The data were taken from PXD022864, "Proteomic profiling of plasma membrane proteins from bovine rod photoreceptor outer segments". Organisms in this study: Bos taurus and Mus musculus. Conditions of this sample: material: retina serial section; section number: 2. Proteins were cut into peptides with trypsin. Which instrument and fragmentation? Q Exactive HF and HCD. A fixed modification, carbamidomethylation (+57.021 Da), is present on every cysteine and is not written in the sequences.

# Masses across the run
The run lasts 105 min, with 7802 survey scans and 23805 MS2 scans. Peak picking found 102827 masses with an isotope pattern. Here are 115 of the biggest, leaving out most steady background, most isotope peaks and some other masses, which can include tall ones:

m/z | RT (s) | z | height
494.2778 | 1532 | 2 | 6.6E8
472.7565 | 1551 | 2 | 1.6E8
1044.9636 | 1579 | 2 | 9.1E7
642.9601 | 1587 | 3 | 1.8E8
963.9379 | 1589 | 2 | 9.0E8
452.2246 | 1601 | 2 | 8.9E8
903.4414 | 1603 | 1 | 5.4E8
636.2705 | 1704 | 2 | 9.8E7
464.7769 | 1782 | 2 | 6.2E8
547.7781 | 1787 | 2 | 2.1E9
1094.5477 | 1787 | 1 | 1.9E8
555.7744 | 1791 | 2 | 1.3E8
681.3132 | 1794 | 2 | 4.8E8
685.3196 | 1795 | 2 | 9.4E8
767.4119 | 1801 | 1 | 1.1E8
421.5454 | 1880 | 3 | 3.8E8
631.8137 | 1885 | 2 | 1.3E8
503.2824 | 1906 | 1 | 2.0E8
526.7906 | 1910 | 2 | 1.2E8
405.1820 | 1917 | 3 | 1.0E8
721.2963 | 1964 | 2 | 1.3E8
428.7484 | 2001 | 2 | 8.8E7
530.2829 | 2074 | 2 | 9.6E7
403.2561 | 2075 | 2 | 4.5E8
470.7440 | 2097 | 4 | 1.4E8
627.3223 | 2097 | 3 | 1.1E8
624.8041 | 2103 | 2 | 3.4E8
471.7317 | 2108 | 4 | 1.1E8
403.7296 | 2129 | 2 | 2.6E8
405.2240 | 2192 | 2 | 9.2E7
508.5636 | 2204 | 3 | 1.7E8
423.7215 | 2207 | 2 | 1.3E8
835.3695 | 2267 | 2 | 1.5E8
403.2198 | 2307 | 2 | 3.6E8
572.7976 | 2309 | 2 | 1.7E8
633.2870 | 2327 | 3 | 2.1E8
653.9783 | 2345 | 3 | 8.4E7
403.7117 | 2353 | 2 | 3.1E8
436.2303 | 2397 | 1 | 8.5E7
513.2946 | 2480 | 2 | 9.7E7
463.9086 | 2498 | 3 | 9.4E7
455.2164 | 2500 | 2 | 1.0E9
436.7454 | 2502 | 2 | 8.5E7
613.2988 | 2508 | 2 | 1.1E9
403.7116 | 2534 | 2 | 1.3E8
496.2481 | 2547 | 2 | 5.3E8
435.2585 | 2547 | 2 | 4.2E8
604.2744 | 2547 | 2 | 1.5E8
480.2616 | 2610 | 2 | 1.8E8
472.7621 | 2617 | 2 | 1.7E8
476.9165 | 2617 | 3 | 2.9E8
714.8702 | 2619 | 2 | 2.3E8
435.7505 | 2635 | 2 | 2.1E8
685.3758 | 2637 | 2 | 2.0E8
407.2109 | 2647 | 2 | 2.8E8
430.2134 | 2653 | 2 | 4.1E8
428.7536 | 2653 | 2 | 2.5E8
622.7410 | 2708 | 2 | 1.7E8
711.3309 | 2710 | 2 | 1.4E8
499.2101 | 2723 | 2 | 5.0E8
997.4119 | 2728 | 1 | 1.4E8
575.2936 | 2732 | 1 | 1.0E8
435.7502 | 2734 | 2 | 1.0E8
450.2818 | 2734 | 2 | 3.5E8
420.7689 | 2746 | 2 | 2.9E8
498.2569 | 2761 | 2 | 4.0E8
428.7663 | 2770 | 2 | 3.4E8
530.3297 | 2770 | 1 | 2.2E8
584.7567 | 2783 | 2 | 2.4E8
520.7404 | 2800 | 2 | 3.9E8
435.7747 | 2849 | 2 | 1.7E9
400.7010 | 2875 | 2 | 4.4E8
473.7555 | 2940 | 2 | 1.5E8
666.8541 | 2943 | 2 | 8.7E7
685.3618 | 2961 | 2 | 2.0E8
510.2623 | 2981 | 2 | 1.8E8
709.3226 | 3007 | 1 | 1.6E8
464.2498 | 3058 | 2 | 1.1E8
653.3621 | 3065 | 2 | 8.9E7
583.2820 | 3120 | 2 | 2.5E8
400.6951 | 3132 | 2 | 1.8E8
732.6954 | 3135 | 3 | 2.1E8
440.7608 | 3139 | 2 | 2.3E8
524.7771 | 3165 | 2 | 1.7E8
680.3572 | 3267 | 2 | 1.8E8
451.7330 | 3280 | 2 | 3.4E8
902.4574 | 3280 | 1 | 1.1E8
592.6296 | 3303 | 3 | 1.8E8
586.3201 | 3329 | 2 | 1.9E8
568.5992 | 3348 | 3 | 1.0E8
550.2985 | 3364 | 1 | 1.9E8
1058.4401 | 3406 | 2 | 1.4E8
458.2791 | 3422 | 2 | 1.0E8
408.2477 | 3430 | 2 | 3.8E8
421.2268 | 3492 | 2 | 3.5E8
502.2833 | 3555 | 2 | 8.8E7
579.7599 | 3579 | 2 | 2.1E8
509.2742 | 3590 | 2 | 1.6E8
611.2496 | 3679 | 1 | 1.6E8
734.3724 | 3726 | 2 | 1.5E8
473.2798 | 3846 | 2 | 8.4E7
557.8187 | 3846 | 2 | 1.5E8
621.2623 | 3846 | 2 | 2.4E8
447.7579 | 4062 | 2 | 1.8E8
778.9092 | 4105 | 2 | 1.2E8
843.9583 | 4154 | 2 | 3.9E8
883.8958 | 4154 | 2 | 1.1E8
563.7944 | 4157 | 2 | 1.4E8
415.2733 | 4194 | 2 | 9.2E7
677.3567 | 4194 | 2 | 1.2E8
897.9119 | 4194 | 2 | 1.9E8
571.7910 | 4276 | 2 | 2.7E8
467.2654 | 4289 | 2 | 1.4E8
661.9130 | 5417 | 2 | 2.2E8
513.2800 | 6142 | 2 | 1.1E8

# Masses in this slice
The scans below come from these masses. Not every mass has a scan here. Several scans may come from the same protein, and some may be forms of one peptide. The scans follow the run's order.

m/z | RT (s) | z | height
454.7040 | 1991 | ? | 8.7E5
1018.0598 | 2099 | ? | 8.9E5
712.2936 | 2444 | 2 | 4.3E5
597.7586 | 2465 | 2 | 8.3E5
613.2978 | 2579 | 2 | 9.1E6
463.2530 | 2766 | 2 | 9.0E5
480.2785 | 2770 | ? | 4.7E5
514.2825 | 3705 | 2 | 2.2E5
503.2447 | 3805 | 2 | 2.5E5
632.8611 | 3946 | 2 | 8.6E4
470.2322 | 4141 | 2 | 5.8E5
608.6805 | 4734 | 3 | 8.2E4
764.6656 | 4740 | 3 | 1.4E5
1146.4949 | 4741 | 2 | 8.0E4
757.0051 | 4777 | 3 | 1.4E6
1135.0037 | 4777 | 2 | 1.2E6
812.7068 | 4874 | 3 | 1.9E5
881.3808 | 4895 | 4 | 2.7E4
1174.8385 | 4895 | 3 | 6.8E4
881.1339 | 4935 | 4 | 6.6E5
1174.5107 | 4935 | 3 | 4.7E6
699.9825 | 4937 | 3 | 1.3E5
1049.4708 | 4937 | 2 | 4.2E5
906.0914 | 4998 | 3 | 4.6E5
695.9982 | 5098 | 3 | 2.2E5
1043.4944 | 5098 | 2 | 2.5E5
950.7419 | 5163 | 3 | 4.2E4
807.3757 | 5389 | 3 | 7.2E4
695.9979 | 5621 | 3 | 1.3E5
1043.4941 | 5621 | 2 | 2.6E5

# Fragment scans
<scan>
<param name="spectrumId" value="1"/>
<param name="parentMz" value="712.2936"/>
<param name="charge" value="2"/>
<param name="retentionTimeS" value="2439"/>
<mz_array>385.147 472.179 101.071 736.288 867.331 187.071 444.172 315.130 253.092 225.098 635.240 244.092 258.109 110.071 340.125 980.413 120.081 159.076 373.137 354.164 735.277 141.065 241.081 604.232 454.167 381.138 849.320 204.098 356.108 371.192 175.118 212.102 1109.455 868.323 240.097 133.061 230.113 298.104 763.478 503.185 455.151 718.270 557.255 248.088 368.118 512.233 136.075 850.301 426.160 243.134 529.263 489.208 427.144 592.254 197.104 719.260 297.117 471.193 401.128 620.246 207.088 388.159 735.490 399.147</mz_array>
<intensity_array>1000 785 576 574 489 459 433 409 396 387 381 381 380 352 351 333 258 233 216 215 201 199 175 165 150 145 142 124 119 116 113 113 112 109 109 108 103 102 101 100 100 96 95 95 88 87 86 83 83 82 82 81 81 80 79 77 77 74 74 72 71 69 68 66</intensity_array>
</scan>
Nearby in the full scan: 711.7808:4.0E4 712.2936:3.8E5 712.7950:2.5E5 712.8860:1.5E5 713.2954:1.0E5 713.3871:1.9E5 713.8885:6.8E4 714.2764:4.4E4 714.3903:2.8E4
Putative IDs:
1. ADQELMTYSHDN: 99%
Protein: Guanine nucleotide-binding protein G(I)/G(S)/G(T) subunit beta-1 (Gnb1, P62874)
Labelled peaks:
| m/z | ion |
|---|---|
| 385.15 | y3 |
| 472.18 | y4 |
| 101.07 | imm. Q |
| 736.29 | y6 |
| 867.33 | y7 |
| 187.07 | b2 |
| 444.17 | b4 |
| 315.13 | b3 |
| 253.09 | int. HD |
| 225.10 | int. SH |
| 635.24 | y5 |
| 244.09 | int. DQ |
| 258.11 | int. QE |
| 110.07 | imm. H |
| 340.13 | int. SHD |
| 980.41 | y8 |
| 159.08 | a2 |
| 373.14 | int. DQE |
| 454.17 | y4-H2O |
| 849.32 | y7-H2O |
| 371.19 | int. QEL |
| 1109.46 | y9 |
| 240.10 | int. QE-H2O |
| 133.06 | y1 |
| 230.11 | int. QE-CO |
| 298.10 | b3-NH3 |
| 503.19 | int. YSHD |
| 455.15 | y4-NH3 |
| 557.26 | b5 |
| 248.09 | y2 |
| 368.12 | y3-NH3 |
| 136.08 | imm. Y |
| 850.30 | y7-NH3 |
| 426.16 | b4-H2O |
| 243.13 | int. EL |
| 529.26 | a5 |
| 489.21 | int. TYSH |
| 427.14 | b4-NH3 |
| 197.10 | int. SH-CO |
| 719.26 | y6-NH3 |
| 297.12 | b3-H2O |
| 207.09 | int. SH-H2O |
| 388.16 | int. YSH |

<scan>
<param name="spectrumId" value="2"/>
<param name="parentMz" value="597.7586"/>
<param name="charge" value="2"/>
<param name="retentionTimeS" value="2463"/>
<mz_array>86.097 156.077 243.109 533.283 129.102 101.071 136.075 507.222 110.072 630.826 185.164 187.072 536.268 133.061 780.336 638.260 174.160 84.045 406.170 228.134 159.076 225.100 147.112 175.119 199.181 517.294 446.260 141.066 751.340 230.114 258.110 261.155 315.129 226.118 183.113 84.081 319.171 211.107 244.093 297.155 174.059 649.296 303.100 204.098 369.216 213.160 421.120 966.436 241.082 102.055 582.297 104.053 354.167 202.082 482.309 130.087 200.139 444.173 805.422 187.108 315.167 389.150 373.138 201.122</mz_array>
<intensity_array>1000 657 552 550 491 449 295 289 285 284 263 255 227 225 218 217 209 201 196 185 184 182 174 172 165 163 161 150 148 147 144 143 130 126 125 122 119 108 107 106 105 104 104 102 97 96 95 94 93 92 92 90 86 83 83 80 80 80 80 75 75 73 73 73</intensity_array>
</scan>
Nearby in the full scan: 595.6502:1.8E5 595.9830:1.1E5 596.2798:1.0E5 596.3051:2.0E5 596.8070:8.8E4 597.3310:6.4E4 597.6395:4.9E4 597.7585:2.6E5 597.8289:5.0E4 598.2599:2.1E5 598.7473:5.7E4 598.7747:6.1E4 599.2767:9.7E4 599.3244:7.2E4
Against scan 1, the neutral mass is about 229.07 Da lighter. Shared peaks include scan 1's b2, b3 and b4. Moved by the same mass: scan 1's y3 to 156.08 (y1 here), y4 to 243.11 (y2 here), y5 to 406.17 (y3 here), y6 to 507.22 (y4 here), y7 to 638.26 (y5 here).
Putative IDs:
1. ADQELMTYSH: 99%
Protein: Guanine nucleotide-binding protein G(I)/G(S)/G(T) subunit beta-1 (Gnb1, P62874)
Labelled peaks:
| m/z | ion |
|---|---|
| 86.10 | imm. L/I |
| 156.08 | y1 |
| 243.11 | y2 |
| 101.07 | imm. Q |
| 136.08 | imm. Y |
| 507.22 | y4 |
| 110.07 | imm. H |
| 187.07 | b2 |
| 638.26 | y5 |
| 84.05 | imm. E-H2O |
| 406.17 | y3 |
| 159.08 | a2 |
| 225.10 | y2-H2O |
| 751.34 | y6 |
| 315.13 | b3 |
| 102.06 | imm. E |
| 104.05 | imm. M |
| 444.17 | b4 |
| 373.14 | int. DQE |

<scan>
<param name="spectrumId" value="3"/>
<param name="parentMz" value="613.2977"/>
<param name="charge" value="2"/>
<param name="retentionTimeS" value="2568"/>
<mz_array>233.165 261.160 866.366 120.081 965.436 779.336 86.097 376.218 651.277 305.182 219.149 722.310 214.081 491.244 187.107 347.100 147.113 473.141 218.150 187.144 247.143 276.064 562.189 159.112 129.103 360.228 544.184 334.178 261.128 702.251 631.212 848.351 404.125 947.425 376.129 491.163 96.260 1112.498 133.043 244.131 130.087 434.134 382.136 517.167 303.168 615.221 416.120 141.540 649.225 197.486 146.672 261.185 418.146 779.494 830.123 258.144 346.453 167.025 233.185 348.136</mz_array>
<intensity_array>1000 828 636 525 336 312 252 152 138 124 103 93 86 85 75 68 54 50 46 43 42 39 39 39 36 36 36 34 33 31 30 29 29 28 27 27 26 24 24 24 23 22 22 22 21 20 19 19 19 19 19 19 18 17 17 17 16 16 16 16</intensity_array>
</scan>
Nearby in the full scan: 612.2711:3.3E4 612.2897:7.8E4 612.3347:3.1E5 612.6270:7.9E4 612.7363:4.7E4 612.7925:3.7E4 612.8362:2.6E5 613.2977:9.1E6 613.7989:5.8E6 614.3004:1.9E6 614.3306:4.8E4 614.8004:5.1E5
Putative IDs:
1. LFVSGACDASAK: 99%
Protein: Guanine nucleotide-binding protein G(I)/G(S)/G(T) subunit beta-1 (Gnb1, P62874)
Labelled peaks:
| m/z | ion |
|---|---|
| 233.17 | a2 |
| 261.16 | b2 |
| 866.37 | y9 |
| 120.08 | imm. F |
| 965.44 | y10 |
| 779.34 | y8 |
| 86.10 | imm. L/I |
| 376.22 | y4 |
| 651.28 | y6 |
| 305.18 | y3 |
| 219.15 | int. FV-CO |
| 722.31 | y7 |
| 491.24 | y5 |
| 187.11 | int. VS |
| 347.10 | int. ACD |
| 147.11 | y1 |
| 218.15 | y2 |
| 247.14 | int. FV |
| 276.06 | int. CD |
| 159.11 | int. VS-CO |
| 129.10 | y1-H2O |
| 360.23 | b3 |
| 334.18 | int. FVS |
| 848.35 | y9-H2O |
| 404.13 | int. GACD |
| 947.43 | y10-H2O |
| 376.13 | int. SGAC |
| 1112.50 | y11 |
| 133.04 | imm. C(cam) |
| 244.13 | int. VSG |
| 130.09 | y1-NH3 |
| 434.13 | int. CDAS |

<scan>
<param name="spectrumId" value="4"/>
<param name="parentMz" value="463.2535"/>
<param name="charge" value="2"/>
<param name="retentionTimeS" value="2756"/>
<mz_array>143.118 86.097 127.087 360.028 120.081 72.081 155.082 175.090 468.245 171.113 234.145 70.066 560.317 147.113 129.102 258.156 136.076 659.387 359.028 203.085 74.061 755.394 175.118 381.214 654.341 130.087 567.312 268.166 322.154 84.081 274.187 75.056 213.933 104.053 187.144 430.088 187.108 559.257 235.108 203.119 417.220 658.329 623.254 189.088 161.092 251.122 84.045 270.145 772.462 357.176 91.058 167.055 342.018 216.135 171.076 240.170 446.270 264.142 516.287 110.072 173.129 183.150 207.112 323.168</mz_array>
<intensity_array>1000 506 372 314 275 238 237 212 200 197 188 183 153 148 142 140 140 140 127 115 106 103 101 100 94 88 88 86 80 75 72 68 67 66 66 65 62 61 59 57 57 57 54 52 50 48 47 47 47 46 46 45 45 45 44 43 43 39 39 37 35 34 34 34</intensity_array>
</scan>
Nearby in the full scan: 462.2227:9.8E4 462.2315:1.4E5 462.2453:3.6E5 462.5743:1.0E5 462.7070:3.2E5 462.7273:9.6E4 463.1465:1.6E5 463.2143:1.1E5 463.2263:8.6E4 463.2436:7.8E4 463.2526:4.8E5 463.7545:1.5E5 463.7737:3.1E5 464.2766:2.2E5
Putative IDs:
1. GITSVSFSK: 99%
Protein: Guanine nucleotide-binding protein G(I)/G(S)/G(T) subunit beta-1 (Gnb1, P62874)
Labelled peaks:
| m/z | ion |
|---|---|
| 143.12 | a2 |
| 86.10 | imm. L/I |
| 120.08 | imm. F |
| 72.08 | imm. V |
| 468.25 | y4 |
| 171.11 | b2 |
| 234.15 | y2 |
| 147.11 | y1 |
| 129.10 | y1-H2O |
| 74.06 | imm. T |
| 755.39 | y7 |
| 381.21 | y3 |
| 654.34 | y6 |
| 130.09 | y1-NH3 |
| 567.31 | y5 |
| 84.08 | imm. K-NH3 |
| 187.11 | int. SV |
| 235.11 | int. SF |
| 189.09 | int. TS |
| 161.09 | int. TS-CO |
| 216.14 | y2-H2O |
| 171.08 | int. TS-H2O |
| 207.11 | int. SF-CO |

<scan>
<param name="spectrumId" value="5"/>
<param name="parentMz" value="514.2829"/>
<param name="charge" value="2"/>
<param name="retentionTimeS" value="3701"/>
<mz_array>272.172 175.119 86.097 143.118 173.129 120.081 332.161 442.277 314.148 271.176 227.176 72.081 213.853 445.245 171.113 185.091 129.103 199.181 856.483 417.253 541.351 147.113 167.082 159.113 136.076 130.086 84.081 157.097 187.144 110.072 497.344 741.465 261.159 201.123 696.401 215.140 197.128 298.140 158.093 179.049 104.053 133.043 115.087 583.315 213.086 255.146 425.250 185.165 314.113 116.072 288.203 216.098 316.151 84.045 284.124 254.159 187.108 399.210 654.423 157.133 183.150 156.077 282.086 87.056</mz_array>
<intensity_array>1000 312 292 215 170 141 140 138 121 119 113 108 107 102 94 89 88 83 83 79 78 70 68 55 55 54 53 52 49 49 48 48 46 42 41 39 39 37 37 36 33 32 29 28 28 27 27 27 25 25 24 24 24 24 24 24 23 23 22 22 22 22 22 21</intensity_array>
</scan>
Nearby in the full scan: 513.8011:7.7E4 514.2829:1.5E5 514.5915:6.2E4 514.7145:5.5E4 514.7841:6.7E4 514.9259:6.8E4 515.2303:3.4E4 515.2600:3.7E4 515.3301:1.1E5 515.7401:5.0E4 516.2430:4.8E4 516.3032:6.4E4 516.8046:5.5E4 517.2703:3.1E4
Putative IDs:
1. PSFLVPDPR: 98%
Protein: UPF0606 protein KIAA1549 (Kiaa1549, Q68FD9)
Labelled peaks:
| m/z | ion |
|---|---|
| 272.17 | y2 |
| 175.12 | y1 |
| 86.10 | imm. L/I |
| 120.08 | imm. F |
| 332.16 | b3 |
| 314.15 | b3-H2O |
| 72.08 | imm. V |
| 445.25 | b4 |
| 185.09 | b2 |
| 417.25 | a4 |
| 167.08 | b2-H2O |
| 157.10 | a2 |
| 261.16 | int. FL |
| 696.40 | y6 |
| 197.13 | int. VP |
| 158.09 | y1-NH3 |
| 583.32 | y5 |
| 213.09 | int. PD |
| 255.15 | y2-NH3 |
| 254.16 | y2-H2O |

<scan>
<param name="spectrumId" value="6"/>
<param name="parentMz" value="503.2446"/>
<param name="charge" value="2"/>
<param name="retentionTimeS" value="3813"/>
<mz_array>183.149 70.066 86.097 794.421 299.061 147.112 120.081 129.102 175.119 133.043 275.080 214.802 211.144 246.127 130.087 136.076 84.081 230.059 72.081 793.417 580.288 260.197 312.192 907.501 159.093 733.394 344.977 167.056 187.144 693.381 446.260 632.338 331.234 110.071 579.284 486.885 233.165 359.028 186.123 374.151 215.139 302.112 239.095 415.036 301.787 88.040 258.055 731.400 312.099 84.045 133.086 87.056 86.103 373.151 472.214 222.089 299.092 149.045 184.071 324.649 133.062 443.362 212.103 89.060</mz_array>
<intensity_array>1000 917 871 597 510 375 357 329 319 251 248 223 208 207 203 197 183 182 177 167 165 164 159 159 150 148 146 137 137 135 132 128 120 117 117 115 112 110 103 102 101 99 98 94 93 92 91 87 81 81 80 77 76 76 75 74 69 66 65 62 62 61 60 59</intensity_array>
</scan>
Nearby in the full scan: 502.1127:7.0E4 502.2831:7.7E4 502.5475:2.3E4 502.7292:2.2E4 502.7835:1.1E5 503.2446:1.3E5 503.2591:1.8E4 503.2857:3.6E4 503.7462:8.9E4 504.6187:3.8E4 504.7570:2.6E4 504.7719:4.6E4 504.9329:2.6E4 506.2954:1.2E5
Putative IDs:
1. CNVWDALK: 99%
Protein: Guanine nucleotide-binding protein G(I)/G(S)/G(T) subunit beta-1 (Gnb1, P62874)
Labelled peaks:
| m/z | ion |
|---|---|
| 86.10 | imm. L/I |
| 147.11 | y1 |
| 129.10 | y1-H2O |
| 133.04 | a1 |
| 275.08 | b2 |
| 130.09 | y1-NH3 |
| 84.08 | imm. K-NH3 |
| 72.08 | imm. V |
| 260.20 | y2 |
| 159.09 | imm. W |
| 446.26 | y4 |
| 632.34 | y5 |
| 331.23 | y3 |
| 374.15 | b3 |
| 88.04 | imm. D |
| 258.06 | b2-NH3 |
| 731.40 | y6 |
| 87.06 | imm. N |
| 373.15 | int. WDA |

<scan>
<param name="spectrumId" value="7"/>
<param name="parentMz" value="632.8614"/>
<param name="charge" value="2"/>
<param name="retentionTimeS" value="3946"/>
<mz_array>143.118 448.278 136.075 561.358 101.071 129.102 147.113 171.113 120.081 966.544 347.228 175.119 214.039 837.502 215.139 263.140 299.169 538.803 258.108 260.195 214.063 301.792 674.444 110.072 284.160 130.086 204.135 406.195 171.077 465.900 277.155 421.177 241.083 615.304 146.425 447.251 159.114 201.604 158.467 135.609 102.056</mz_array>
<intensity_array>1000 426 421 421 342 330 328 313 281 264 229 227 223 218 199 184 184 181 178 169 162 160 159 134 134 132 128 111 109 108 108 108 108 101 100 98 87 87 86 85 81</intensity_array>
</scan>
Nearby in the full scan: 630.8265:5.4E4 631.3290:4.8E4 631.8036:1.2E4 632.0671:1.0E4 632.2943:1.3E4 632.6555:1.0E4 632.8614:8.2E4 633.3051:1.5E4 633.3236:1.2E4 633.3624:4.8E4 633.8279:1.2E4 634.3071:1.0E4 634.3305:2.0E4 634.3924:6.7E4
Putative IDs:
1. AVQEYIITSIK: 99%
Protein: UPF0606 protein KIAA1549 (Kiaa1549, Q68FD9)
Labelled peaks:
| m/z | ion |
|---|---|
| 143.12 | a2 |
| 448.28 | y4 |
| 136.08 | imm. Y |
| 561.36 | y5 |
| 101.07 | imm. Q |
| 129.10 | y1-H2O |
| 147.11 | y1 |
| 171.11 | b2 |
| 966.54 | y8 |
| 347.23 | y3 |
| 837.50 | y7 |
| 215.14 | int. IT |
| 299.17 | b3 |
| 538.80 | y9-H2O^2 |
| 258.11 | int. QE |
| 260.20 | y2 |
| 674.44 | y6 |
| 130.09 | y1-NH3 |
| 406.20 | int. EYI |
| 277.16 | int. YI |
| 102.06 | imm. E |

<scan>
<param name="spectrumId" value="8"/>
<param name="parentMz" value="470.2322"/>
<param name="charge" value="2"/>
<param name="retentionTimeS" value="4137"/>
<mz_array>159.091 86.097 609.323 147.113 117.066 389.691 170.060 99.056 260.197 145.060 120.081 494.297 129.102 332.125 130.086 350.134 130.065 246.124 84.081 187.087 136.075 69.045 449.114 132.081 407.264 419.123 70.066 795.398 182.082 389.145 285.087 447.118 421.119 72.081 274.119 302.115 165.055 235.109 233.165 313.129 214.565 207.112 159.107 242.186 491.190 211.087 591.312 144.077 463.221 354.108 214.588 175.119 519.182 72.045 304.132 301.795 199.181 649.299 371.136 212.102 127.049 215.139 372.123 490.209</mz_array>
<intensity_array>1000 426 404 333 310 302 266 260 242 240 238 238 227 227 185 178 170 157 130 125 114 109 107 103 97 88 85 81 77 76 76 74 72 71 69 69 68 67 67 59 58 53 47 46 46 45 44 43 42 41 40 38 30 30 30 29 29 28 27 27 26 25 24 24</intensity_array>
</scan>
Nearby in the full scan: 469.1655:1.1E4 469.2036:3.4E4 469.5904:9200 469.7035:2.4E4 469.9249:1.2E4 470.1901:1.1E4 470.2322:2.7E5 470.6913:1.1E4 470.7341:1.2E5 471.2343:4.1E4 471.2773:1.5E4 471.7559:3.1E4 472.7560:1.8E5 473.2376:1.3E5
Putative IDs:
1. GSWDSFLK: 99%
Protein: Guanine nucleotide-binding protein G(I)/G(S)/G(T) subunit beta-1 (Gnb1, P62874) (or a close relative)
Labelled peaks:
| m/z | ion |
|---|---|
| 159.09 | imm. W |
| 86.10 | imm. L/I |
| 609.32 | y5 |
| 147.11 | y1 |
| 117.07 | a2 |
| 389.69 | y6-NH3^2 |
| 260.20 | y2 |
| 145.06 | b2 |
| 120.08 | imm. F |
| 494.30 | y4 |
| 129.10 | y1-H2O |
| 332.13 | int. DSF-H2O |
| 130.09 | y1-NH3 |
| 350.13 | int. DSF |
| 246.12 | int. SW-CO |
| 84.08 | imm. K-NH3 |
| 407.26 | y3 |
| 795.40 | y6 |
| 389.15 | int. SWD |
| 274.12 | int. SW |
| 302.12 | int. WD |
| 235.11 | int. SF |
| 313.13 | b3-H2O |
| 207.11 | int. SF-CO |
| 242.19 | y2-H2O |
| 591.31 | y5-H2O |
| 463.22 | int. DSFL |
| 371.14 | int. SWD-H2O |
| 127.05 | b2-H2O |

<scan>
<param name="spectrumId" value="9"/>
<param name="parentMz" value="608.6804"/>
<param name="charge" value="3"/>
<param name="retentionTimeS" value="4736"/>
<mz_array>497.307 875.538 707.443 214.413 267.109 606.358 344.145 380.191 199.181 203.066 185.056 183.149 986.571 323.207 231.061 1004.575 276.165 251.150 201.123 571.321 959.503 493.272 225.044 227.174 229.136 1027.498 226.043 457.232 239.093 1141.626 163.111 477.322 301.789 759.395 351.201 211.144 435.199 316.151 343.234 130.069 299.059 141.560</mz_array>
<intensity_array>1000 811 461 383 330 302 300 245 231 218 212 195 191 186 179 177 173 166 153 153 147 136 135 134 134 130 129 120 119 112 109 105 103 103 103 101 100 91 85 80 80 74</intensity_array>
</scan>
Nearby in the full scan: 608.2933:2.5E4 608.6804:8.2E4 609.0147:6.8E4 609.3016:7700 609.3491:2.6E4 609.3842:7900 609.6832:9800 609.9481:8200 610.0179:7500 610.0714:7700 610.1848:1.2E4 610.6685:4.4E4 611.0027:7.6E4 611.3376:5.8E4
Putative IDs:
1. DDILIIHEPAPLPGPVK: 99%
Protein: UPF0606 protein KIAA1549 (Kiaa1549, Q68FD9)
Labelled peaks:
| m/z | ion |
|---|---|
| 497.31 | y5 |
| 875.54 | y9 |
| 707.44 | y7 |
| 267.11 | int. HE |
| 344.15 | b3 |
| 380.19 | int. IHE |
| 199.18 | int. IL-CO |
| 203.07 | a2 |
| 183.15 | int. PL-CO |
| 986.57 | y10-H2O |
| 231.06 | b2 |
| 1004.58 | y10 |
| 251.15 | int. IH |
| 571.32 | y11^2 |
| 227.17 | int. IL |
| 457.23 | b4 |
| 1141.63 | y11 |
| 351.20 | int. PGPV |
| 211.14 | int. PL |
| 435.20 | int. HEPA |
| 316.15 | a3 |
| 343.23 | y3 |

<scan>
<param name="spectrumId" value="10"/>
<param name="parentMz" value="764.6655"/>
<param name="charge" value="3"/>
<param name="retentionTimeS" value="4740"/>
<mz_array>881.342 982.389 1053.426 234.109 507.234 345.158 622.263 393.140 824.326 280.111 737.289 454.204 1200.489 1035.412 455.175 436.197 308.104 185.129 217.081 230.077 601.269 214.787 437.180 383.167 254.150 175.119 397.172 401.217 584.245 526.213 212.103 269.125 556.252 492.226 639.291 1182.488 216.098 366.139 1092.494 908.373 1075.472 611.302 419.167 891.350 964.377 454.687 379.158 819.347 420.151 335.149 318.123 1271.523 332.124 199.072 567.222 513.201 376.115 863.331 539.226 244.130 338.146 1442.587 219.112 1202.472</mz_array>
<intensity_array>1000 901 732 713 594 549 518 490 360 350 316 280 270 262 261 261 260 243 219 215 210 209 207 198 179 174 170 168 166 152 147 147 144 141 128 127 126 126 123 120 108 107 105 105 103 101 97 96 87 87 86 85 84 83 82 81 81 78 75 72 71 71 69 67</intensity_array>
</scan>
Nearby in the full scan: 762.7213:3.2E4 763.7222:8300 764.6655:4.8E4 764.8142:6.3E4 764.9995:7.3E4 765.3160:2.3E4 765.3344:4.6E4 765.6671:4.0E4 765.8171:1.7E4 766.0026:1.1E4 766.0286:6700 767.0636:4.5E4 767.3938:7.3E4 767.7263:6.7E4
Putative IDs:
1. AICFFPNGNAFATGSDDATCR: 99%
Protein: Guanine nucleotide-binding protein G(I)/G(S)/G(T) subunit beta-1 (Gnb1, P62874)
Labelled peaks:
| m/z | ion |
|---|---|
| 881.34 | y8 |
| 982.39 | y9 |
| 1053.43 | y10 |
| 507.23 | y4 |
| 345.16 | b3 |
| 622.26 | y5 |
| 824.33 | y7 |
| 280.11 | int. CF-CO |
| 737.29 | y6 |
| 454.20 | int. PNGNA |
| 1200.49 | y11 |
| 1035.41 | y10-H2O |
| 455.18 | int. CFF |
| 436.20 | y3 |
| 308.10 | int. CF |
| 185.13 | b2 |
| 601.27 | int. PNGNAF |
| 383.17 | int. PNGN |
| 175.12 | y1 |
| 212.10 | int. PN |
| 269.13 | int. PNG |
| 492.23 | b4 |
| 639.29 | b5 |
| 1182.49 | y11-H2O |
| 1092.49 | b10 |
| 1075.47 | b10-NH3 |
| 611.30 | a5 |
| 419.17 | y3-NH3 |
| 964.38 | y9-H2O |
| 335.15 | y2 |
| 318.12 | y2-NH3 |
| 1271.52 | y12 |
| 863.33 | y8-H2O |
| 1442.59 | y14 |
| 219.11 | int. AF |

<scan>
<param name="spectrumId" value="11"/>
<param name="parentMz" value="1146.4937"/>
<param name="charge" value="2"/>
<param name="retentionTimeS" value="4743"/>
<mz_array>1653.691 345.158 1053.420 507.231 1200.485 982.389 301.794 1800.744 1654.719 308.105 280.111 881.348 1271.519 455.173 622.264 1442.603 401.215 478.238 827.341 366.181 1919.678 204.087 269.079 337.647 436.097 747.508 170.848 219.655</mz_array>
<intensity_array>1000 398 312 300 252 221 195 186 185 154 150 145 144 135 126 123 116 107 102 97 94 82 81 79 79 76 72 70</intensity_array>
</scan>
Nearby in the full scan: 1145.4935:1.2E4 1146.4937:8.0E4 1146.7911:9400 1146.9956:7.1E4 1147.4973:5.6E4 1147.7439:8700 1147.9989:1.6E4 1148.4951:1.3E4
Same neutral mass as scan 10, at another charge and at about the same time. Recurring here: scan 10's y4, y5, y8, y9, y10, y11, y12 and y14.
Putative IDs:
1. AICFFPNGNAFATGSDDATCR: 99%
Protein: Guanine nucleotide-binding protein G(I)/G(S)/G(T) subunit beta-1 (Gnb1, P62874)
Labelled peaks:
| m/z | ion |
|---|---|
| 1653.69 | y16 |
| 345.16 | b3 |
| 1053.42 | y10 |
| 507.23 | y4 |
| 1200.49 | y11 |
| 982.39 | y9 |
| 1800.74 | y17 |
| 308.11 | int. CF |
| 280.11 | int. CF-CO |
| 881.35 | y8 |
| 1271.52 | y12 |
| 455.17 | int. CFF |
| 622.26 | y5 |
| 1442.60 | y14 |
| 827.34 | y16^2 |

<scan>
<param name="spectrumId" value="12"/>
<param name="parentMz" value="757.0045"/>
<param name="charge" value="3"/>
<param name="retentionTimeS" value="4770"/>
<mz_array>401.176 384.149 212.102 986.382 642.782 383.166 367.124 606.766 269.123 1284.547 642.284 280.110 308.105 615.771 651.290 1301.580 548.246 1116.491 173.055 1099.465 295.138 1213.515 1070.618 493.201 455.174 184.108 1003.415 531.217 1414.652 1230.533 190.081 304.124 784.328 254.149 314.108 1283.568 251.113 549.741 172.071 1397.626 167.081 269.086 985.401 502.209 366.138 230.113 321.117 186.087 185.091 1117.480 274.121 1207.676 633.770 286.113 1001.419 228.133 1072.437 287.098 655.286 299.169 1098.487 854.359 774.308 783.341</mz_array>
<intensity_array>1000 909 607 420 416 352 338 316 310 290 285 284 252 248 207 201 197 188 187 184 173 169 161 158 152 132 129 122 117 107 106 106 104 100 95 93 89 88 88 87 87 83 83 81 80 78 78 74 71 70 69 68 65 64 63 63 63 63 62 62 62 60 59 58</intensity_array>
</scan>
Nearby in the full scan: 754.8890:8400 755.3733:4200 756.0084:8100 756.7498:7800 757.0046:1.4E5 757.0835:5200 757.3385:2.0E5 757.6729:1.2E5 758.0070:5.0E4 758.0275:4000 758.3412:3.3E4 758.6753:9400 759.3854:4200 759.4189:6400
Putative IDs:
1. QTFTGHESDINAICFFPNGN: 99%
Protein: Guanine nucleotide-binding protein G(I)/G(S)/G(T) subunit beta-1 (Gnb1, P62874)
Labelled peaks:
| m/z | ion |
|---|---|
| 401.18 | y4 |
| 384.15 | y4-NH3 |
| 212.10 | b2-H2O |
| 986.38 | b9-NH3 |
| 642.78 | b12-NH3^2 |
| 383.17 | y4-H2O |
| 606.77 | b11-H2O^2 |
| 269.12 | int. PNG |
| 1284.55 | b12-NH3 |
| 642.28 | b12-H2O^2 |
| 280.11 | int. CF-CO |
| 308.11 | int. CF |
| 615.77 | b11^2 |
| 651.29 | b12^2 |
| 1301.58 | b12 |
| 548.25 | y5 |
| 1116.49 | b10 |
| 173.06 | y2-NH3 |
| 1099.47 | b10-NH3 |
| 1213.52 | b11-NH3 |
| 493.20 | b9-H2O^2 |
| 455.17 | int. CFF |
| 1003.42 | b9 |
| 531.22 | y5-NH3 |
| 1414.65 | b13 |
| 1230.53 | b11 |
| 190.08 | y2 |
| 304.12 | y3 |
| 784.33 | b7-NH3 |
| 1283.57 | b12-H2O |
| 549.74 | b10-H2O^2 |
| 172.07 | y2-H2O |
| 1397.63 | b13-NH3 |
| 985.40 | b9-H2O |
| 502.21 | b9^2 |
| 230.11 | b2 |
| 186.09 | int. NA |
| 274.12 | int. IC |
| 286.11 | y3-H2O |
| 228.13 | int. IN |
| 287.10 | y3-NH3 |
| 655.29 | b6-NH3 |
| 299.17 | int. INA |
| 1098.49 | b10-H2O |
| 783.34 | b7-H2O |

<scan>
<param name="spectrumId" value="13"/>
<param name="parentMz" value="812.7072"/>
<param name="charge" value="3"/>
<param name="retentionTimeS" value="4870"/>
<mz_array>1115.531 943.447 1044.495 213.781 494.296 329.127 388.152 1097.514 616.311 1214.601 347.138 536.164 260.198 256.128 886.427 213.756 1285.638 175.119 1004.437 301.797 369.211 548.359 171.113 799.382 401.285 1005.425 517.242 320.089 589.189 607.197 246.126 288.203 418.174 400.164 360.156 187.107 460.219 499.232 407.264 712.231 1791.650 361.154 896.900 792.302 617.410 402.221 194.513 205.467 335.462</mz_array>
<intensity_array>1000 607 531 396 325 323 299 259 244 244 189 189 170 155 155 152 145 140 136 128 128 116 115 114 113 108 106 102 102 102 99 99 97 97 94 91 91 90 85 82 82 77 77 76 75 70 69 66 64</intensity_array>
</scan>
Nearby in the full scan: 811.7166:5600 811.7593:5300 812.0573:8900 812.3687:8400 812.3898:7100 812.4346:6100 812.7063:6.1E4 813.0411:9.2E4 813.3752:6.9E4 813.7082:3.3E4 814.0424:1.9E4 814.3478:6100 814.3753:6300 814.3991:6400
Against scan 8, the neutral mass is about 1496.65 Da heavier. Shared peaks include scan 8's y2, y3 and y4.
Putative IDs:
1. VSCLGVTDDGM(ox)AVATGSW(kyn)DSFLK: 85%
Protein: Guanine nucleotide-binding protein G(I)/G(S)/G(T) subunit beta-1 (Gnb1, P62874) (or a close relative)
Labelled peaks:
| m/z | ion |
|---|---|
| 1115.53 | y10 |
| 943.45 | y8 |
| 1044.50 | y9 |
| 494.30 | y4 |
| 329.13 | b3-H2O |
| 1097.51 | y10-H2O |
| 616.31 | b6 |
| 1214.60 | y11 |
| 347.14 | b3 |
| 260.20 | y2 |
| 886.43 | y7 |
| 1285.64 | y12 |
| 1004.44 | b10 |
| 171.11 | int. LG |
| 517.24 | b5 |
| 320.09 | int. DGM(ox) |
| 418.17 | int. SCLG |
| 187.11 | b2 |
| 460.22 | b4 |
| 499.23 | b5-H2O |
| 407.26 | y3 |
| 361.15 | int. SCL |

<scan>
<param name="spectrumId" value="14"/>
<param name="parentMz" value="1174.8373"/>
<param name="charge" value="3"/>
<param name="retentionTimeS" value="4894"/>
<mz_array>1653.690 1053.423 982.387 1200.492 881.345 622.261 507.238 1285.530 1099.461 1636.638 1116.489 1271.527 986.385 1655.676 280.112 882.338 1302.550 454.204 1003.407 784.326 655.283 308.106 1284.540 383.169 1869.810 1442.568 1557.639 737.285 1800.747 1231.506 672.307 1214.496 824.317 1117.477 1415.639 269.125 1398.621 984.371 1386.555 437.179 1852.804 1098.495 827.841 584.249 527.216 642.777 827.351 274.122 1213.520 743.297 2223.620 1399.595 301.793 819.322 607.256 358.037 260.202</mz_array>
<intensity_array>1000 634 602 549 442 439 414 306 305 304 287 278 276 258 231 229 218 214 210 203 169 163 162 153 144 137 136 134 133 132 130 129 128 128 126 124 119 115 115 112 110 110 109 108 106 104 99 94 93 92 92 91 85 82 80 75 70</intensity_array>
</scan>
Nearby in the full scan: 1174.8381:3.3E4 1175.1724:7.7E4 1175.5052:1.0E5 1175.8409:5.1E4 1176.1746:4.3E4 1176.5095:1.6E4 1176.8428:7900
Relative to scan 10, this peptide measures about 1230.52 Da heavier. Shared peaks include that scan's y5, y6, y7, y8, y9, y10, y11 and y12. Moved by the same mass: that scan's b2 to 1415.64 (b13 here), b5 to 1869.81 (b16 here).
Putative IDs:
1. QTFTGHESDIN(deam)AICFFPNGNAFATGSDDATCR: 95%
Protein: Guanine nucleotide-binding protein G(I)/G(S)/G(T) subunit beta-1 (Gnb1, P62874)
Labelled peaks:
| m/z | ion |
|---|---|
| 1653.69 | y16 |
| 1053.42 | y10 |
| 982.39 | y9 |
| 1200.49 | y11 |
| 881.35 | y8 |
| 622.26 | y5 |
| 507.24 | y4 |
| 1285.53 | b12-NH3 |
| 1099.46 | b10-NH3 |
| 1636.64 | y16-NH3 |
| 1116.49 | b10 |
| 1271.53 | y12 |
| 986.39 | b9-NH3 |
| 280.11 | int. CF-CO |
| 1302.55 | b12 |
| 454.20 | int. PNGNA |
| 1003.41 | b9 |
| 784.33 | b7-NH3 |
| 655.28 | b6-NH3 |
| 308.11 | int. CF |
| 1284.54 | b12-H2O |
| 1869.81 | b16 |
| 1557.64 | b14-H2O |
| 737.29 | y6 |
| 1800.75 | y17 |
| 1231.51 | b11 |
| 672.31 | b6 |
| 1214.50 | b11-NH3 |
| 824.32 | y7 |
| 1117.48 | b20-H2O^2 |
| 1415.64 | b13 |
| 269.13 | int. PNG |
| 1398.62 | b13-NH3 |
| 1852.80 | b16-NH3 |
| 1098.50 | b10-H2O |
| 527.22 | y10^2 |
| 642.78 | b12-H2O^2 |
| 827.35 | y16^2 |
| 274.12 | int. IC |
| 1213.52 | b11-H2O |
| 607.26 | b11-H2O^2 |

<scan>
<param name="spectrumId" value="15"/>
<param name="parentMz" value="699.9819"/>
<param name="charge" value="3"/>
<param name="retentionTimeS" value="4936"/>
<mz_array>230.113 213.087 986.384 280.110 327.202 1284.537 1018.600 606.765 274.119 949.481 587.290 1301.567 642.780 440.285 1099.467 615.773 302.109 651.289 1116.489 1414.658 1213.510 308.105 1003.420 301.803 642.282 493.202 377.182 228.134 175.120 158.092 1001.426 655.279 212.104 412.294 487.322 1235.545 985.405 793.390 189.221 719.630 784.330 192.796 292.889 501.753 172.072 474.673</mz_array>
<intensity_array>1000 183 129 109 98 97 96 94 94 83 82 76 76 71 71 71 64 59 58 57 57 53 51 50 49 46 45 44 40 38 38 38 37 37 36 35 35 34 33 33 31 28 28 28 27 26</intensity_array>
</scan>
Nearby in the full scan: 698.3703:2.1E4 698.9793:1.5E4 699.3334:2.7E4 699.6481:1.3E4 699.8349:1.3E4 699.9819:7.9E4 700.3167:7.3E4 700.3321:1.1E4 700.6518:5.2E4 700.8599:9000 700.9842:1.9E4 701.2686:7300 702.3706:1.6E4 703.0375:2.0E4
Compared with scan 12, the neutral mass is about 171.07 Da lighter. Recurring here: scan 12's b2, b9, b10, b11^2, b12, b12^2 and b13.
Putative IDs:
1. QTFTGHESDINAICFFPN: 90%
Protein: Guanine nucleotide-binding protein G(I)/G(S)/G(T) subunit beta-1 (Gnb1, P62874) (or a close relative)
Labelled peaks:
| m/z | ion |
|---|---|
| 230.11 | b2 |
| 213.09 | b2-NH3 |
| 986.38 | b9-NH3 |
| 280.11 | int. CF-CO |
| 1284.54 | b12-NH3 |
| 606.77 | b11-H2O^2 |
| 1301.57 | b12 |
| 642.78 | b12-NH3^2 |
| 1099.47 | b10-NH3 |
| 615.77 | b11^2 |
| 651.29 | b12^2 |
| 1116.49 | b10 |
| 1414.66 | b13 |
| 1213.51 | b11-NH3 |
| 308.11 | int. CF |
| 1003.42 | b9 |
| 642.28 | b12-H2O^2 |
| 493.20 | b9-H2O^2 |
| 377.18 | b3 |
| 228.13 | int. IN |
| 655.28 | b6-NH3 |
| 212.10 | b2-H2O |
| 985.41 | b9-H2O |
| 784.33 | b7-NH3 |

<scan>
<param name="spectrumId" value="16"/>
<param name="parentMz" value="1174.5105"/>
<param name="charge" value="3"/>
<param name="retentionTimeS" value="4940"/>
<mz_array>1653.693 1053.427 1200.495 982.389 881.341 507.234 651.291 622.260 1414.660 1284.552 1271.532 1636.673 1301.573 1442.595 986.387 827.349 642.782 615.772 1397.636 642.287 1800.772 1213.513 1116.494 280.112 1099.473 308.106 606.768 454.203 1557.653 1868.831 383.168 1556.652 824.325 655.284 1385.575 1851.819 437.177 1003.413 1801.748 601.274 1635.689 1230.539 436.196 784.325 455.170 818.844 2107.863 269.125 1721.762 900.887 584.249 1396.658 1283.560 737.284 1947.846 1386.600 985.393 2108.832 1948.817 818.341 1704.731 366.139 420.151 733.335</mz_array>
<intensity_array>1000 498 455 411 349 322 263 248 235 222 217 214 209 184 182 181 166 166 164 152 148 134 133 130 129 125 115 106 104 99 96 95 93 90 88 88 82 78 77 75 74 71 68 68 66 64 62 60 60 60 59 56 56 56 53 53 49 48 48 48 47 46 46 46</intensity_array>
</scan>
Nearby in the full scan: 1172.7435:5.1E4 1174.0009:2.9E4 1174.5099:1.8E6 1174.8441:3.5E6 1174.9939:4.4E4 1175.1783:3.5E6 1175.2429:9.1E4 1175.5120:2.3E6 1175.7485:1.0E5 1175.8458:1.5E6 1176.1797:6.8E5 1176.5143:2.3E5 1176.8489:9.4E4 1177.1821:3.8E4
Against scan 14, the neutral mass is about 0.98 Da lighter. Recurring here: that scan's y8, y9, y10, y11, y12, y16, y16^2 and y17. Shifted by that mass: scan 14's b11 to 1230.54, b12 to 1301.57, b13 to 1414.66, b16 to 1868.83.
Putative IDs:
1. QTFTGHESDINAICFFPNGNAFATGSDDATCR: 99%
Protein: Guanine nucleotide-binding protein G(I)/G(S)/G(T) subunit beta-1 (Gnb1, P62874)
Labelled peaks:
| m/z | ion |
|---|---|
| 1653.69 | y16 |
| 1053.43 | y10 |
| 1200.50 | y11 |
| 982.39 | y9 |
| 881.34 | y8 |
| 507.23 | y4 |
| 651.29 | b12^2 |
| 622.26 | y5 |
| 1414.66 | b13 |
| 1284.55 | b12-NH3 |
| 1271.53 | y12 |
| 1636.67 | y16-NH3 |
| 1301.57 | b12 |
| 1442.60 | y14 |
| 986.39 | b9-NH3 |
| 827.35 | y16^2 |
| 642.78 | b12-NH3^2 |
| 615.77 | b11^2 |
| 1397.64 | b13-NH3 |
| 642.29 | b12-H2O^2 |
| 1800.77 | y17 |
| 1213.51 | b11-NH3 |
| 1116.49 | b10 |
| 280.11 | int. CF-CO |
| 1099.47 | b10-NH3 |
| 308.11 | int. CF |
| 606.77 | b11-H2O^2 |
| 454.20 | int. PNGNA |
| 1557.65 | b14-NH3 |
| 1868.83 | b16 |
| 383.17 | int. PNGN |
| 1556.65 | y15 |
| 824.33 | y7 |
| 655.28 | b6-NH3 |
| 1385.58 | y13 |
| 1003.41 | b9 |
| 601.27 | int. PNGNAF |
| 1635.69 | y16-H2O |
| 1230.54 | b11 |
| 436.20 | y3 |
| 784.33 | b7-NH3 |
| 818.84 | y16-NH3^2 |
| 2107.86 | y19 |
| 269.13 | int. PNG |
| 1721.76 | b15 |
| 900.89 | y17^2 |
| 1396.66 | b13-H2O |
| 1283.56 | b12-H2O |
| 737.28 | y6 |
| 1947.85 | y18 |
| 985.39 | b9-H2O |
| 818.34 | y16-H2O^2 |
| 1704.73 | b15-NH3 |

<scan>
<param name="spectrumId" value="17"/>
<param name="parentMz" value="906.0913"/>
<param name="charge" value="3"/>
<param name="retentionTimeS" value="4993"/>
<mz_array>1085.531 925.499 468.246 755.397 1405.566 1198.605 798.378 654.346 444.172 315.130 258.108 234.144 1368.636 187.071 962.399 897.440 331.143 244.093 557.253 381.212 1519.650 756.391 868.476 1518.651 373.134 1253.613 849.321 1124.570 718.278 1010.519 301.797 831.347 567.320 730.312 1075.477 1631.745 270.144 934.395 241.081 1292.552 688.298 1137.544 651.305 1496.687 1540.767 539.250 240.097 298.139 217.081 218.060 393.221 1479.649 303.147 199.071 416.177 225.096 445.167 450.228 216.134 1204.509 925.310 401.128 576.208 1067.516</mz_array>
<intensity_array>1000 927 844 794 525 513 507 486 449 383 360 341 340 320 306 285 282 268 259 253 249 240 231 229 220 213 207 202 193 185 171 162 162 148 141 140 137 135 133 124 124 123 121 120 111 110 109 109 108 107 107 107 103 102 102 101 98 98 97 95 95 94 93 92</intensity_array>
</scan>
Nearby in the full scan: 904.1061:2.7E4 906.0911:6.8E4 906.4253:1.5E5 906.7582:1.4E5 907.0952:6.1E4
Against scan 1, this peptide measures about 1292.68 Da heavier. Shared peaks include scan 1's b2, b3, b4 and b5. Moved by the same mass: that scan's y2 to 1540.77 (y14 here).
Putative IDs:
1. ADQELMTYSHDNIICGITSVSFSK: 99%
Protein: Guanine nucleotide-binding protein G(I)/G(S)/G(T) subunit beta-1 (Gnb1, P62874)
Labelled peaks:
| m/z | ion |
|---|---|
| 1085.53 | y10 |
| 925.50 | y9 |
| 468.25 | y4 |
| 755.40 | y7 |
| 1405.57 | b12 |
| 1198.61 | y11 |
| 654.35 | y6 |
| 444.17 | b4 |
| 315.13 | b3 |
| 258.11 | int. QE |
| 234.14 | y2 |
| 187.07 | b2 |
| 331.14 | int. ICG |
| 244.09 | int. DQ |
| 557.25 | b5 |
| 381.21 | y3 |
| 1519.65 | b13 isotope |
| 868.48 | y8 |
| 1518.65 | b13 |
| 373.13 | int. DQE |
| 567.32 | y5 |
| 1075.48 | b19^2 |
| 1631.75 | b14 |
| 934.40 | b8-H2O |
| 688.30 | b6 |
| 1540.77 | y14 |
| 539.25 | b5-H2O |
| 240.10 | int. QE-H2O |
| 218.06 | int. CG |
| 416.18 | a4 |
| 225.10 | int. SH |
| 216.13 | y2-H2O |
| 1067.52 | y10-H2O |
Likely interfering peptide: ESVQDENLVFEEFAR (2+), giving b2 217.08, y5 651.31, y6 798.38, y7 897.44, y9 1124.57, y10 1253.61, y11 1368.64

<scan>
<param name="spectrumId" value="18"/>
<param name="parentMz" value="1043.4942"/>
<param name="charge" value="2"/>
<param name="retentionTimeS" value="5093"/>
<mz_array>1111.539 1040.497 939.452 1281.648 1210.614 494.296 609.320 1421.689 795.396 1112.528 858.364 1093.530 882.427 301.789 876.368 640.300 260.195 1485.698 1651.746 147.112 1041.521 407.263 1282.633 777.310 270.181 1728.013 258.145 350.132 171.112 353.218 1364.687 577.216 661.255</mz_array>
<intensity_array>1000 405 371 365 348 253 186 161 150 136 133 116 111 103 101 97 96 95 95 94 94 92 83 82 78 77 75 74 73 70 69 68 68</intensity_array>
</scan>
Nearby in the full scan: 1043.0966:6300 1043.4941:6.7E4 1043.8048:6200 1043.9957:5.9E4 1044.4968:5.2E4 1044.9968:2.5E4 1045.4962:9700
Compared with scan 13, the neutral mass is about 350.13 Da lighter. The peaks in common include that scan's y2, y3 and y4.
Putative IDs:
1. LGVTDDGM(ox)AVATGSWDSFLK: 99%
Protein: Guanine nucleotide-binding protein G(I)/G(S)/G(T) subunit beta-1 (Gnb1, P62874) (or a close relative)
Labelled peaks:
| m/z | ion |
|---|---|
| 1111.54 | y10 |
| 1040.50 | y9 |
| 939.45 | y8 |
| 1281.65 | y12 |
| 1210.61 | y11 |
| 494.30 | y4 |
| 609.32 | y5 |
| 795.40 | y6 |
| 858.36 | b9-H2O |
| 1093.53 | y10-H2O |
| 882.43 | y7 |
| 876.37 | b9 |
| 640.30 | b7-H2O |
| 260.20 | y2 |
| 1485.70 | y14 |
| 1651.75 | y16-CH4SO |
| 147.11 | y1 |
| 407.26 | y3 |
| 270.18 | b3 |
| 258.15 | int. GVT |
| 350.13 | int. DSF |
| 171.11 | b2 |
| 353.22 | b4-H2O |

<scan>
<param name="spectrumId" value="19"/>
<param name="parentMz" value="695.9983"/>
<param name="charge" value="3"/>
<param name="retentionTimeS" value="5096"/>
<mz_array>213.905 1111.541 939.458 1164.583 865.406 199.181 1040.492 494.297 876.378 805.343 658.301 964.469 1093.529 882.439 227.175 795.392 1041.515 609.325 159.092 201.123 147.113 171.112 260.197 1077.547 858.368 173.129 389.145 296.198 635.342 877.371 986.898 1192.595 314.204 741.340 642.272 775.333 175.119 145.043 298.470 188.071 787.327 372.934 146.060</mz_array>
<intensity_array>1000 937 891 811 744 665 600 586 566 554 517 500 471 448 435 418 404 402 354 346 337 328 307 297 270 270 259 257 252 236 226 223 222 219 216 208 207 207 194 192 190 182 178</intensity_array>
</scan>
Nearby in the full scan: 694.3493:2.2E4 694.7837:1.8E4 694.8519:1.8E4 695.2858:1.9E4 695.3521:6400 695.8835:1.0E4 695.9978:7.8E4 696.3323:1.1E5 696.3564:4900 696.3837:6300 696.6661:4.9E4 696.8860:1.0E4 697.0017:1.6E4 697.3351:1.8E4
The same neutral mass as scan 18, in a different charge state and at about the same time. The peaks in common include scan 18's y2, y4, y5, y6, y7, y8, y9 and y10.
Putative IDs:
1. LGVTDDGM(ox)AVATGSWDSFLK: 99%
Protein: Guanine nucleotide-binding protein G(I)/G(S)/G(T) subunit beta-1 (Gnb1, P62874) (or a close relative)
Labelled peaks:
| m/z | ion |
|---|---|
| 1111.54 | y10 |
| 939.46 | y8 |
| 865.41 | y7-NH3 |
| 1040.49 | y9 |
| 494.30 | y4 |
| 876.38 | b9 |
| 805.34 | b8 |
| 658.30 | b7 |
| 1093.53 | y10-H2O |
| 882.44 | y7 |
| 795.39 | y6 |
| 609.33 | y5 |
| 159.09 | imm. W |
| 201.12 | int. VT |
| 147.11 | y1 |
| 171.11 | b2 |
| 260.20 | y2 |
| 858.37 | y16^2 |
| 173.13 | int. VT-CO |
| 389.15 | int. SWD |
| 1192.60 | y11-H2O |
| 741.34 | b8-CH4SO |
| 787.33 | b8-H2O |

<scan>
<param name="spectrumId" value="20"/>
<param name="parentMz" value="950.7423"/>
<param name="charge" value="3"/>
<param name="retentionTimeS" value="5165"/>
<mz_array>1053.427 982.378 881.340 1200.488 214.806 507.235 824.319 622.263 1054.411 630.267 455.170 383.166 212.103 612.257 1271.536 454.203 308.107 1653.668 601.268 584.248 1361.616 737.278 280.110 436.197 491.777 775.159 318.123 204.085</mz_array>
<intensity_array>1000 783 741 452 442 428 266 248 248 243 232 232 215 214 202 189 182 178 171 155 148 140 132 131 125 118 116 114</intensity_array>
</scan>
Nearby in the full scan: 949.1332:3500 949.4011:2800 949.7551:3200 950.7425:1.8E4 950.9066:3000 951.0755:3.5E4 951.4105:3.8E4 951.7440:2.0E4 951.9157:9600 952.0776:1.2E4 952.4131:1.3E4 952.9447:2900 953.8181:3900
Compared with scan 10, this peptide measures about 558.23 Da heavier. Recurring here: scan 10's y5, y6, y7, y8, y9, y10, y11 and y12.
Putative IDs:
1. ESDINAICFFPNGNAFATGSDDATCR: 90%
Protein: Guanine nucleotide-binding protein G(I)/G(S)/G(T) subunit beta-1 (Gnb1, P62874)
Labelled peaks:
| m/z | ion |
|---|---|
| 1053.43 | y10 |
| 982.38 | y9 |
| 881.34 | y8 |
| 1200.49 | y11 |
| 507.24 | y4 |
| 824.32 | y7 |
| 622.26 | y5 |
| 630.27 | b6 |
| 383.17 | int. PNGN |
| 212.10 | int. PN |
| 612.26 | b6-H2O |
| 1271.54 | y12 |
| 454.20 | int. PNGNA |
| 308.11 | int. CF |
| 1653.67 | y16 |
| 601.27 | int. PNGNAF |
| 737.28 | y6 |
| 280.11 | int. CF-CO |
| 436.20 | y3 |
| 318.12 | y2-NH3 |

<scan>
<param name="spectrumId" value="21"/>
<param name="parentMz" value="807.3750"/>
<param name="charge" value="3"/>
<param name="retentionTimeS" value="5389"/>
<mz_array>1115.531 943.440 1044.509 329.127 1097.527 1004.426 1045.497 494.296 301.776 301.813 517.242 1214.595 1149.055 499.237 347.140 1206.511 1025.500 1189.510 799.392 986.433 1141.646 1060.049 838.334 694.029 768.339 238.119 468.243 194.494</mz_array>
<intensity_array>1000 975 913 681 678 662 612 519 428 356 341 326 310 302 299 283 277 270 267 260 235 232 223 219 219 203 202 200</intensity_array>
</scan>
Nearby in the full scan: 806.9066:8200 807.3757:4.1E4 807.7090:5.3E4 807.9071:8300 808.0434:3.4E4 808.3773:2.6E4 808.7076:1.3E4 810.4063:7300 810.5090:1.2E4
Putative IDs:
1. VSCLGVTDDGMAVATGSW(kyn)DSFLK: 40%
Protein: Guanine nucleotide-binding protein G(I)/G(S)/G(T) subunit beta-1 (Gnb1, P62874) (or a close relative), if the peptide is right
Labelled peaks:
| m/z | ion |
|---|---|
| 1115.53 | y10 |
| 943.44 | y8 |
| 1044.51 | y9 |
| 329.13 | b3-H2O |
| 1097.53 | y10-H2O |
| 1004.43 | b10 |
| 494.30 | y4 |
| 517.24 | b5 |
| 1214.60 | y11 |
| 499.24 | b5-H2O |
| 347.14 | b3 |
| 1206.51 | b12 |
| 799.39 | y6 |
| 986.43 | b10-H2O |

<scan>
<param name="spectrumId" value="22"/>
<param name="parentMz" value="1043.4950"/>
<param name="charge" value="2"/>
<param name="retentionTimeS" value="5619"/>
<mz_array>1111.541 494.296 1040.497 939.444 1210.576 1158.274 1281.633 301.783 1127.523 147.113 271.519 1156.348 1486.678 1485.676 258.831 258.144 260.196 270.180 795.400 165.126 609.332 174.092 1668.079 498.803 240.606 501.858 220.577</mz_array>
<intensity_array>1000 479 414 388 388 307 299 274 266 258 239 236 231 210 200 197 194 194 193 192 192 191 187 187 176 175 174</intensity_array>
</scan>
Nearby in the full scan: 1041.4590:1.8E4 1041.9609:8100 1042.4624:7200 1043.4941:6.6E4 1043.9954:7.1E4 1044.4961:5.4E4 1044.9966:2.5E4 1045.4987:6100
Same precursor as scan 18, but 9 min later. Recurring here: scan 18's y4, y5, y6, y8, y9, y10, y12 and y14.
Putative IDs:
1. LGVTDDGM(ox)AVATGSWDSFLK: 99%
Protein: Guanine nucleotide-binding protein G(I)/G(S)/G(T) subunit beta-1 (Gnb1, P62874) (or a close relative)
Labelled peaks:
| m/z | ion |
|---|---|
| 1111.54 | y10 |
| 494.30 | y4 |
| 1040.50 | y9 |
| 939.44 | y8 |
| 1281.63 | y12 |
| 147.11 | y1 |
| 1486.68 | y14 isotope |
| 1485.68 | y14 |
| 258.14 | int. GVT |
| 260.20 | y2 |
| 270.18 | b3 |
| 795.40 | y6 |
| 609.33 | y5 |

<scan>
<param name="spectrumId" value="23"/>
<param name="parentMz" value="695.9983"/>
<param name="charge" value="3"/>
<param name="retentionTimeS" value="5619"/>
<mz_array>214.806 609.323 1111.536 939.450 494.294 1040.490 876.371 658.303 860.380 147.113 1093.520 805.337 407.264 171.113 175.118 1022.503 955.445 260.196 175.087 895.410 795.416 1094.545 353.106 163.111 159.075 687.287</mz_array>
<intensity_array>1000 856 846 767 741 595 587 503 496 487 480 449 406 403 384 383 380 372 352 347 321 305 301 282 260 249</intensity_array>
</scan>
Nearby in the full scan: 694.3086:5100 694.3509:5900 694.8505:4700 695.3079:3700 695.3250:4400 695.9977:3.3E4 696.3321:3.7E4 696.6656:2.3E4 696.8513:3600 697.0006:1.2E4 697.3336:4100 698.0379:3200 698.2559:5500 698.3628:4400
Same precursor as scan 19, but 9 min later. Recurring here: scan 19's b9, y1, y2, y4, y5, y8, y9 and y10.
Putative IDs:
1. LGVTDDGM(ox)AVATGSWDSFLK: 99%
Protein: Guanine nucleotide-binding protein G(I)/G(S)/G(T) subunit beta-1 (Gnb1, P62874) (or a close relative)
Labelled peaks:
| m/z | ion |
|---|---|
| 609.32 | y5 |
| 1111.54 | y10 |
| 939.45 | y8 |
| 494.29 | y4 |
| 1040.49 | y9 |
| 876.37 | b9 |
| 658.30 | b7 |
| 147.11 | y1 |
| 1093.52 | y10-H2O |
| 805.34 | b8 |
| 407.26 | y3 |
| 171.11 | b2 |
| 1022.50 | y9-H2O |
| 260.20 | y2 |
| 159.08 | int. TG |

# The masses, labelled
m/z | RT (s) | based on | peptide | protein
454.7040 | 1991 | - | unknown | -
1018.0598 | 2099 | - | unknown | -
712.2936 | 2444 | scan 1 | ADQELMTYSHDN | Gnb1
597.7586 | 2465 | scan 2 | ADQELMTYSH | Gnb1
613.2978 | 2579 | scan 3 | LFVSGACDASAK | Gnb1
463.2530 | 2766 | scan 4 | GITSVSFSK | Gnb1
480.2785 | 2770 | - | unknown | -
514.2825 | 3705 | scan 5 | PSFLVPDPR | Kiaa1549
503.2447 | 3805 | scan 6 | CNVWDALK | Gnb1
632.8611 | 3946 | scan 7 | AVQEYIITSIK | Kiaa1549
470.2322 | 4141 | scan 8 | GSWDSFLK | Gnb1 (or a close relative)
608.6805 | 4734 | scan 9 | DDILIIHEPAPLPGPVK | Kiaa1549
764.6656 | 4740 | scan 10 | AICFFPNGNAFATGSDDATCR | Gnb1
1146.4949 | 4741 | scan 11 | AICFFPNGNAFATGSDDATCR | Gnb1
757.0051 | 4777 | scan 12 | QTFTGHESDINAICFFPNGN | Gnb1
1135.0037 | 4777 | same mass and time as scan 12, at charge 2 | QTFTGHESDINAICFFPNGN | Gnb1
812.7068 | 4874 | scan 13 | VSCLGVTDDGM(ox)AVATGSW(kyn)DSFLK | Gnb1 (or a close relative)
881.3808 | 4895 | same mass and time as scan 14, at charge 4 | QTFTGHESDIN(deam)AICFFPNGNAFATGSDDATCR | Gnb1
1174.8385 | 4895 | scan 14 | QTFTGHESDIN(deam)AICFFPNGNAFATGSDDATCR | Gnb1
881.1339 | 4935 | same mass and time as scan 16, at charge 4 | QTFTGHESDINAICFFPNGNAFATGSDDATCR | Gnb1
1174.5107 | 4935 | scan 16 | QTFTGHESDINAICFFPNGNAFATGSDDATCR | Gnb1
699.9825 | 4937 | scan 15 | QTFTGHESDINAICFFPN | Gnb1 (or a close relative)
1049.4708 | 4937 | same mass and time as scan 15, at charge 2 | QTFTGHESDINAICFFPN | Gnb1 (or a close relative)
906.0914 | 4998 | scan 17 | ADQELMTYSHDNIICGITSVSFSK | Gnb1
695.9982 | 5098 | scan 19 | LGVTDDGM(ox)AVATGSWDSFLK | Gnb1 (or a close relative)
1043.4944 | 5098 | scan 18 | LGVTDDGM(ox)AVATGSWDSFLK | Gnb1 (or a close relative)
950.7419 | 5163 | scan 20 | ESDINAICFFPNGNAFATGSDDATCR | Gnb1
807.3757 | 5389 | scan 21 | VSCLGVTDDGMAVATGSW(kyn)DSFLK (only a guess) | Gnb1 (or a close relative), if the peptide is right
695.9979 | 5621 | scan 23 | LGVTDDGM(ox)AVATGSWDSFLK | Gnb1 (or a close relative)
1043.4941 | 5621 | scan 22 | LGVTDDGM(ox)AVATGSWDSFLK | Gnb1 (or a close relative)

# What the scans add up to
- Scans 1, 2, 3, 4, 6, 8, 10, 11, 12, 13, 14, 15, 16, 17, 18, 19, 20, 22 and 23: 14 peptides of Guanine nucleotide-binding protein G(I)/G(S)/G(T) subunit beta-1 (Gnb1, P62874). These scans cover residues 198-209, 220-251, 257-280, 294-301 and 315-337 of its 340 residues. 4 of the peptides could also come from a close relative. Scan 21 may belong here too.
- Scans 5, 7 and 9: 3 peptides of UPF0606 protein KIAA1549 (Kiaa1549, Q68FD9). These scans cover residues 955-965, 1025-1033 and 1355-1371 of its 1940 residues.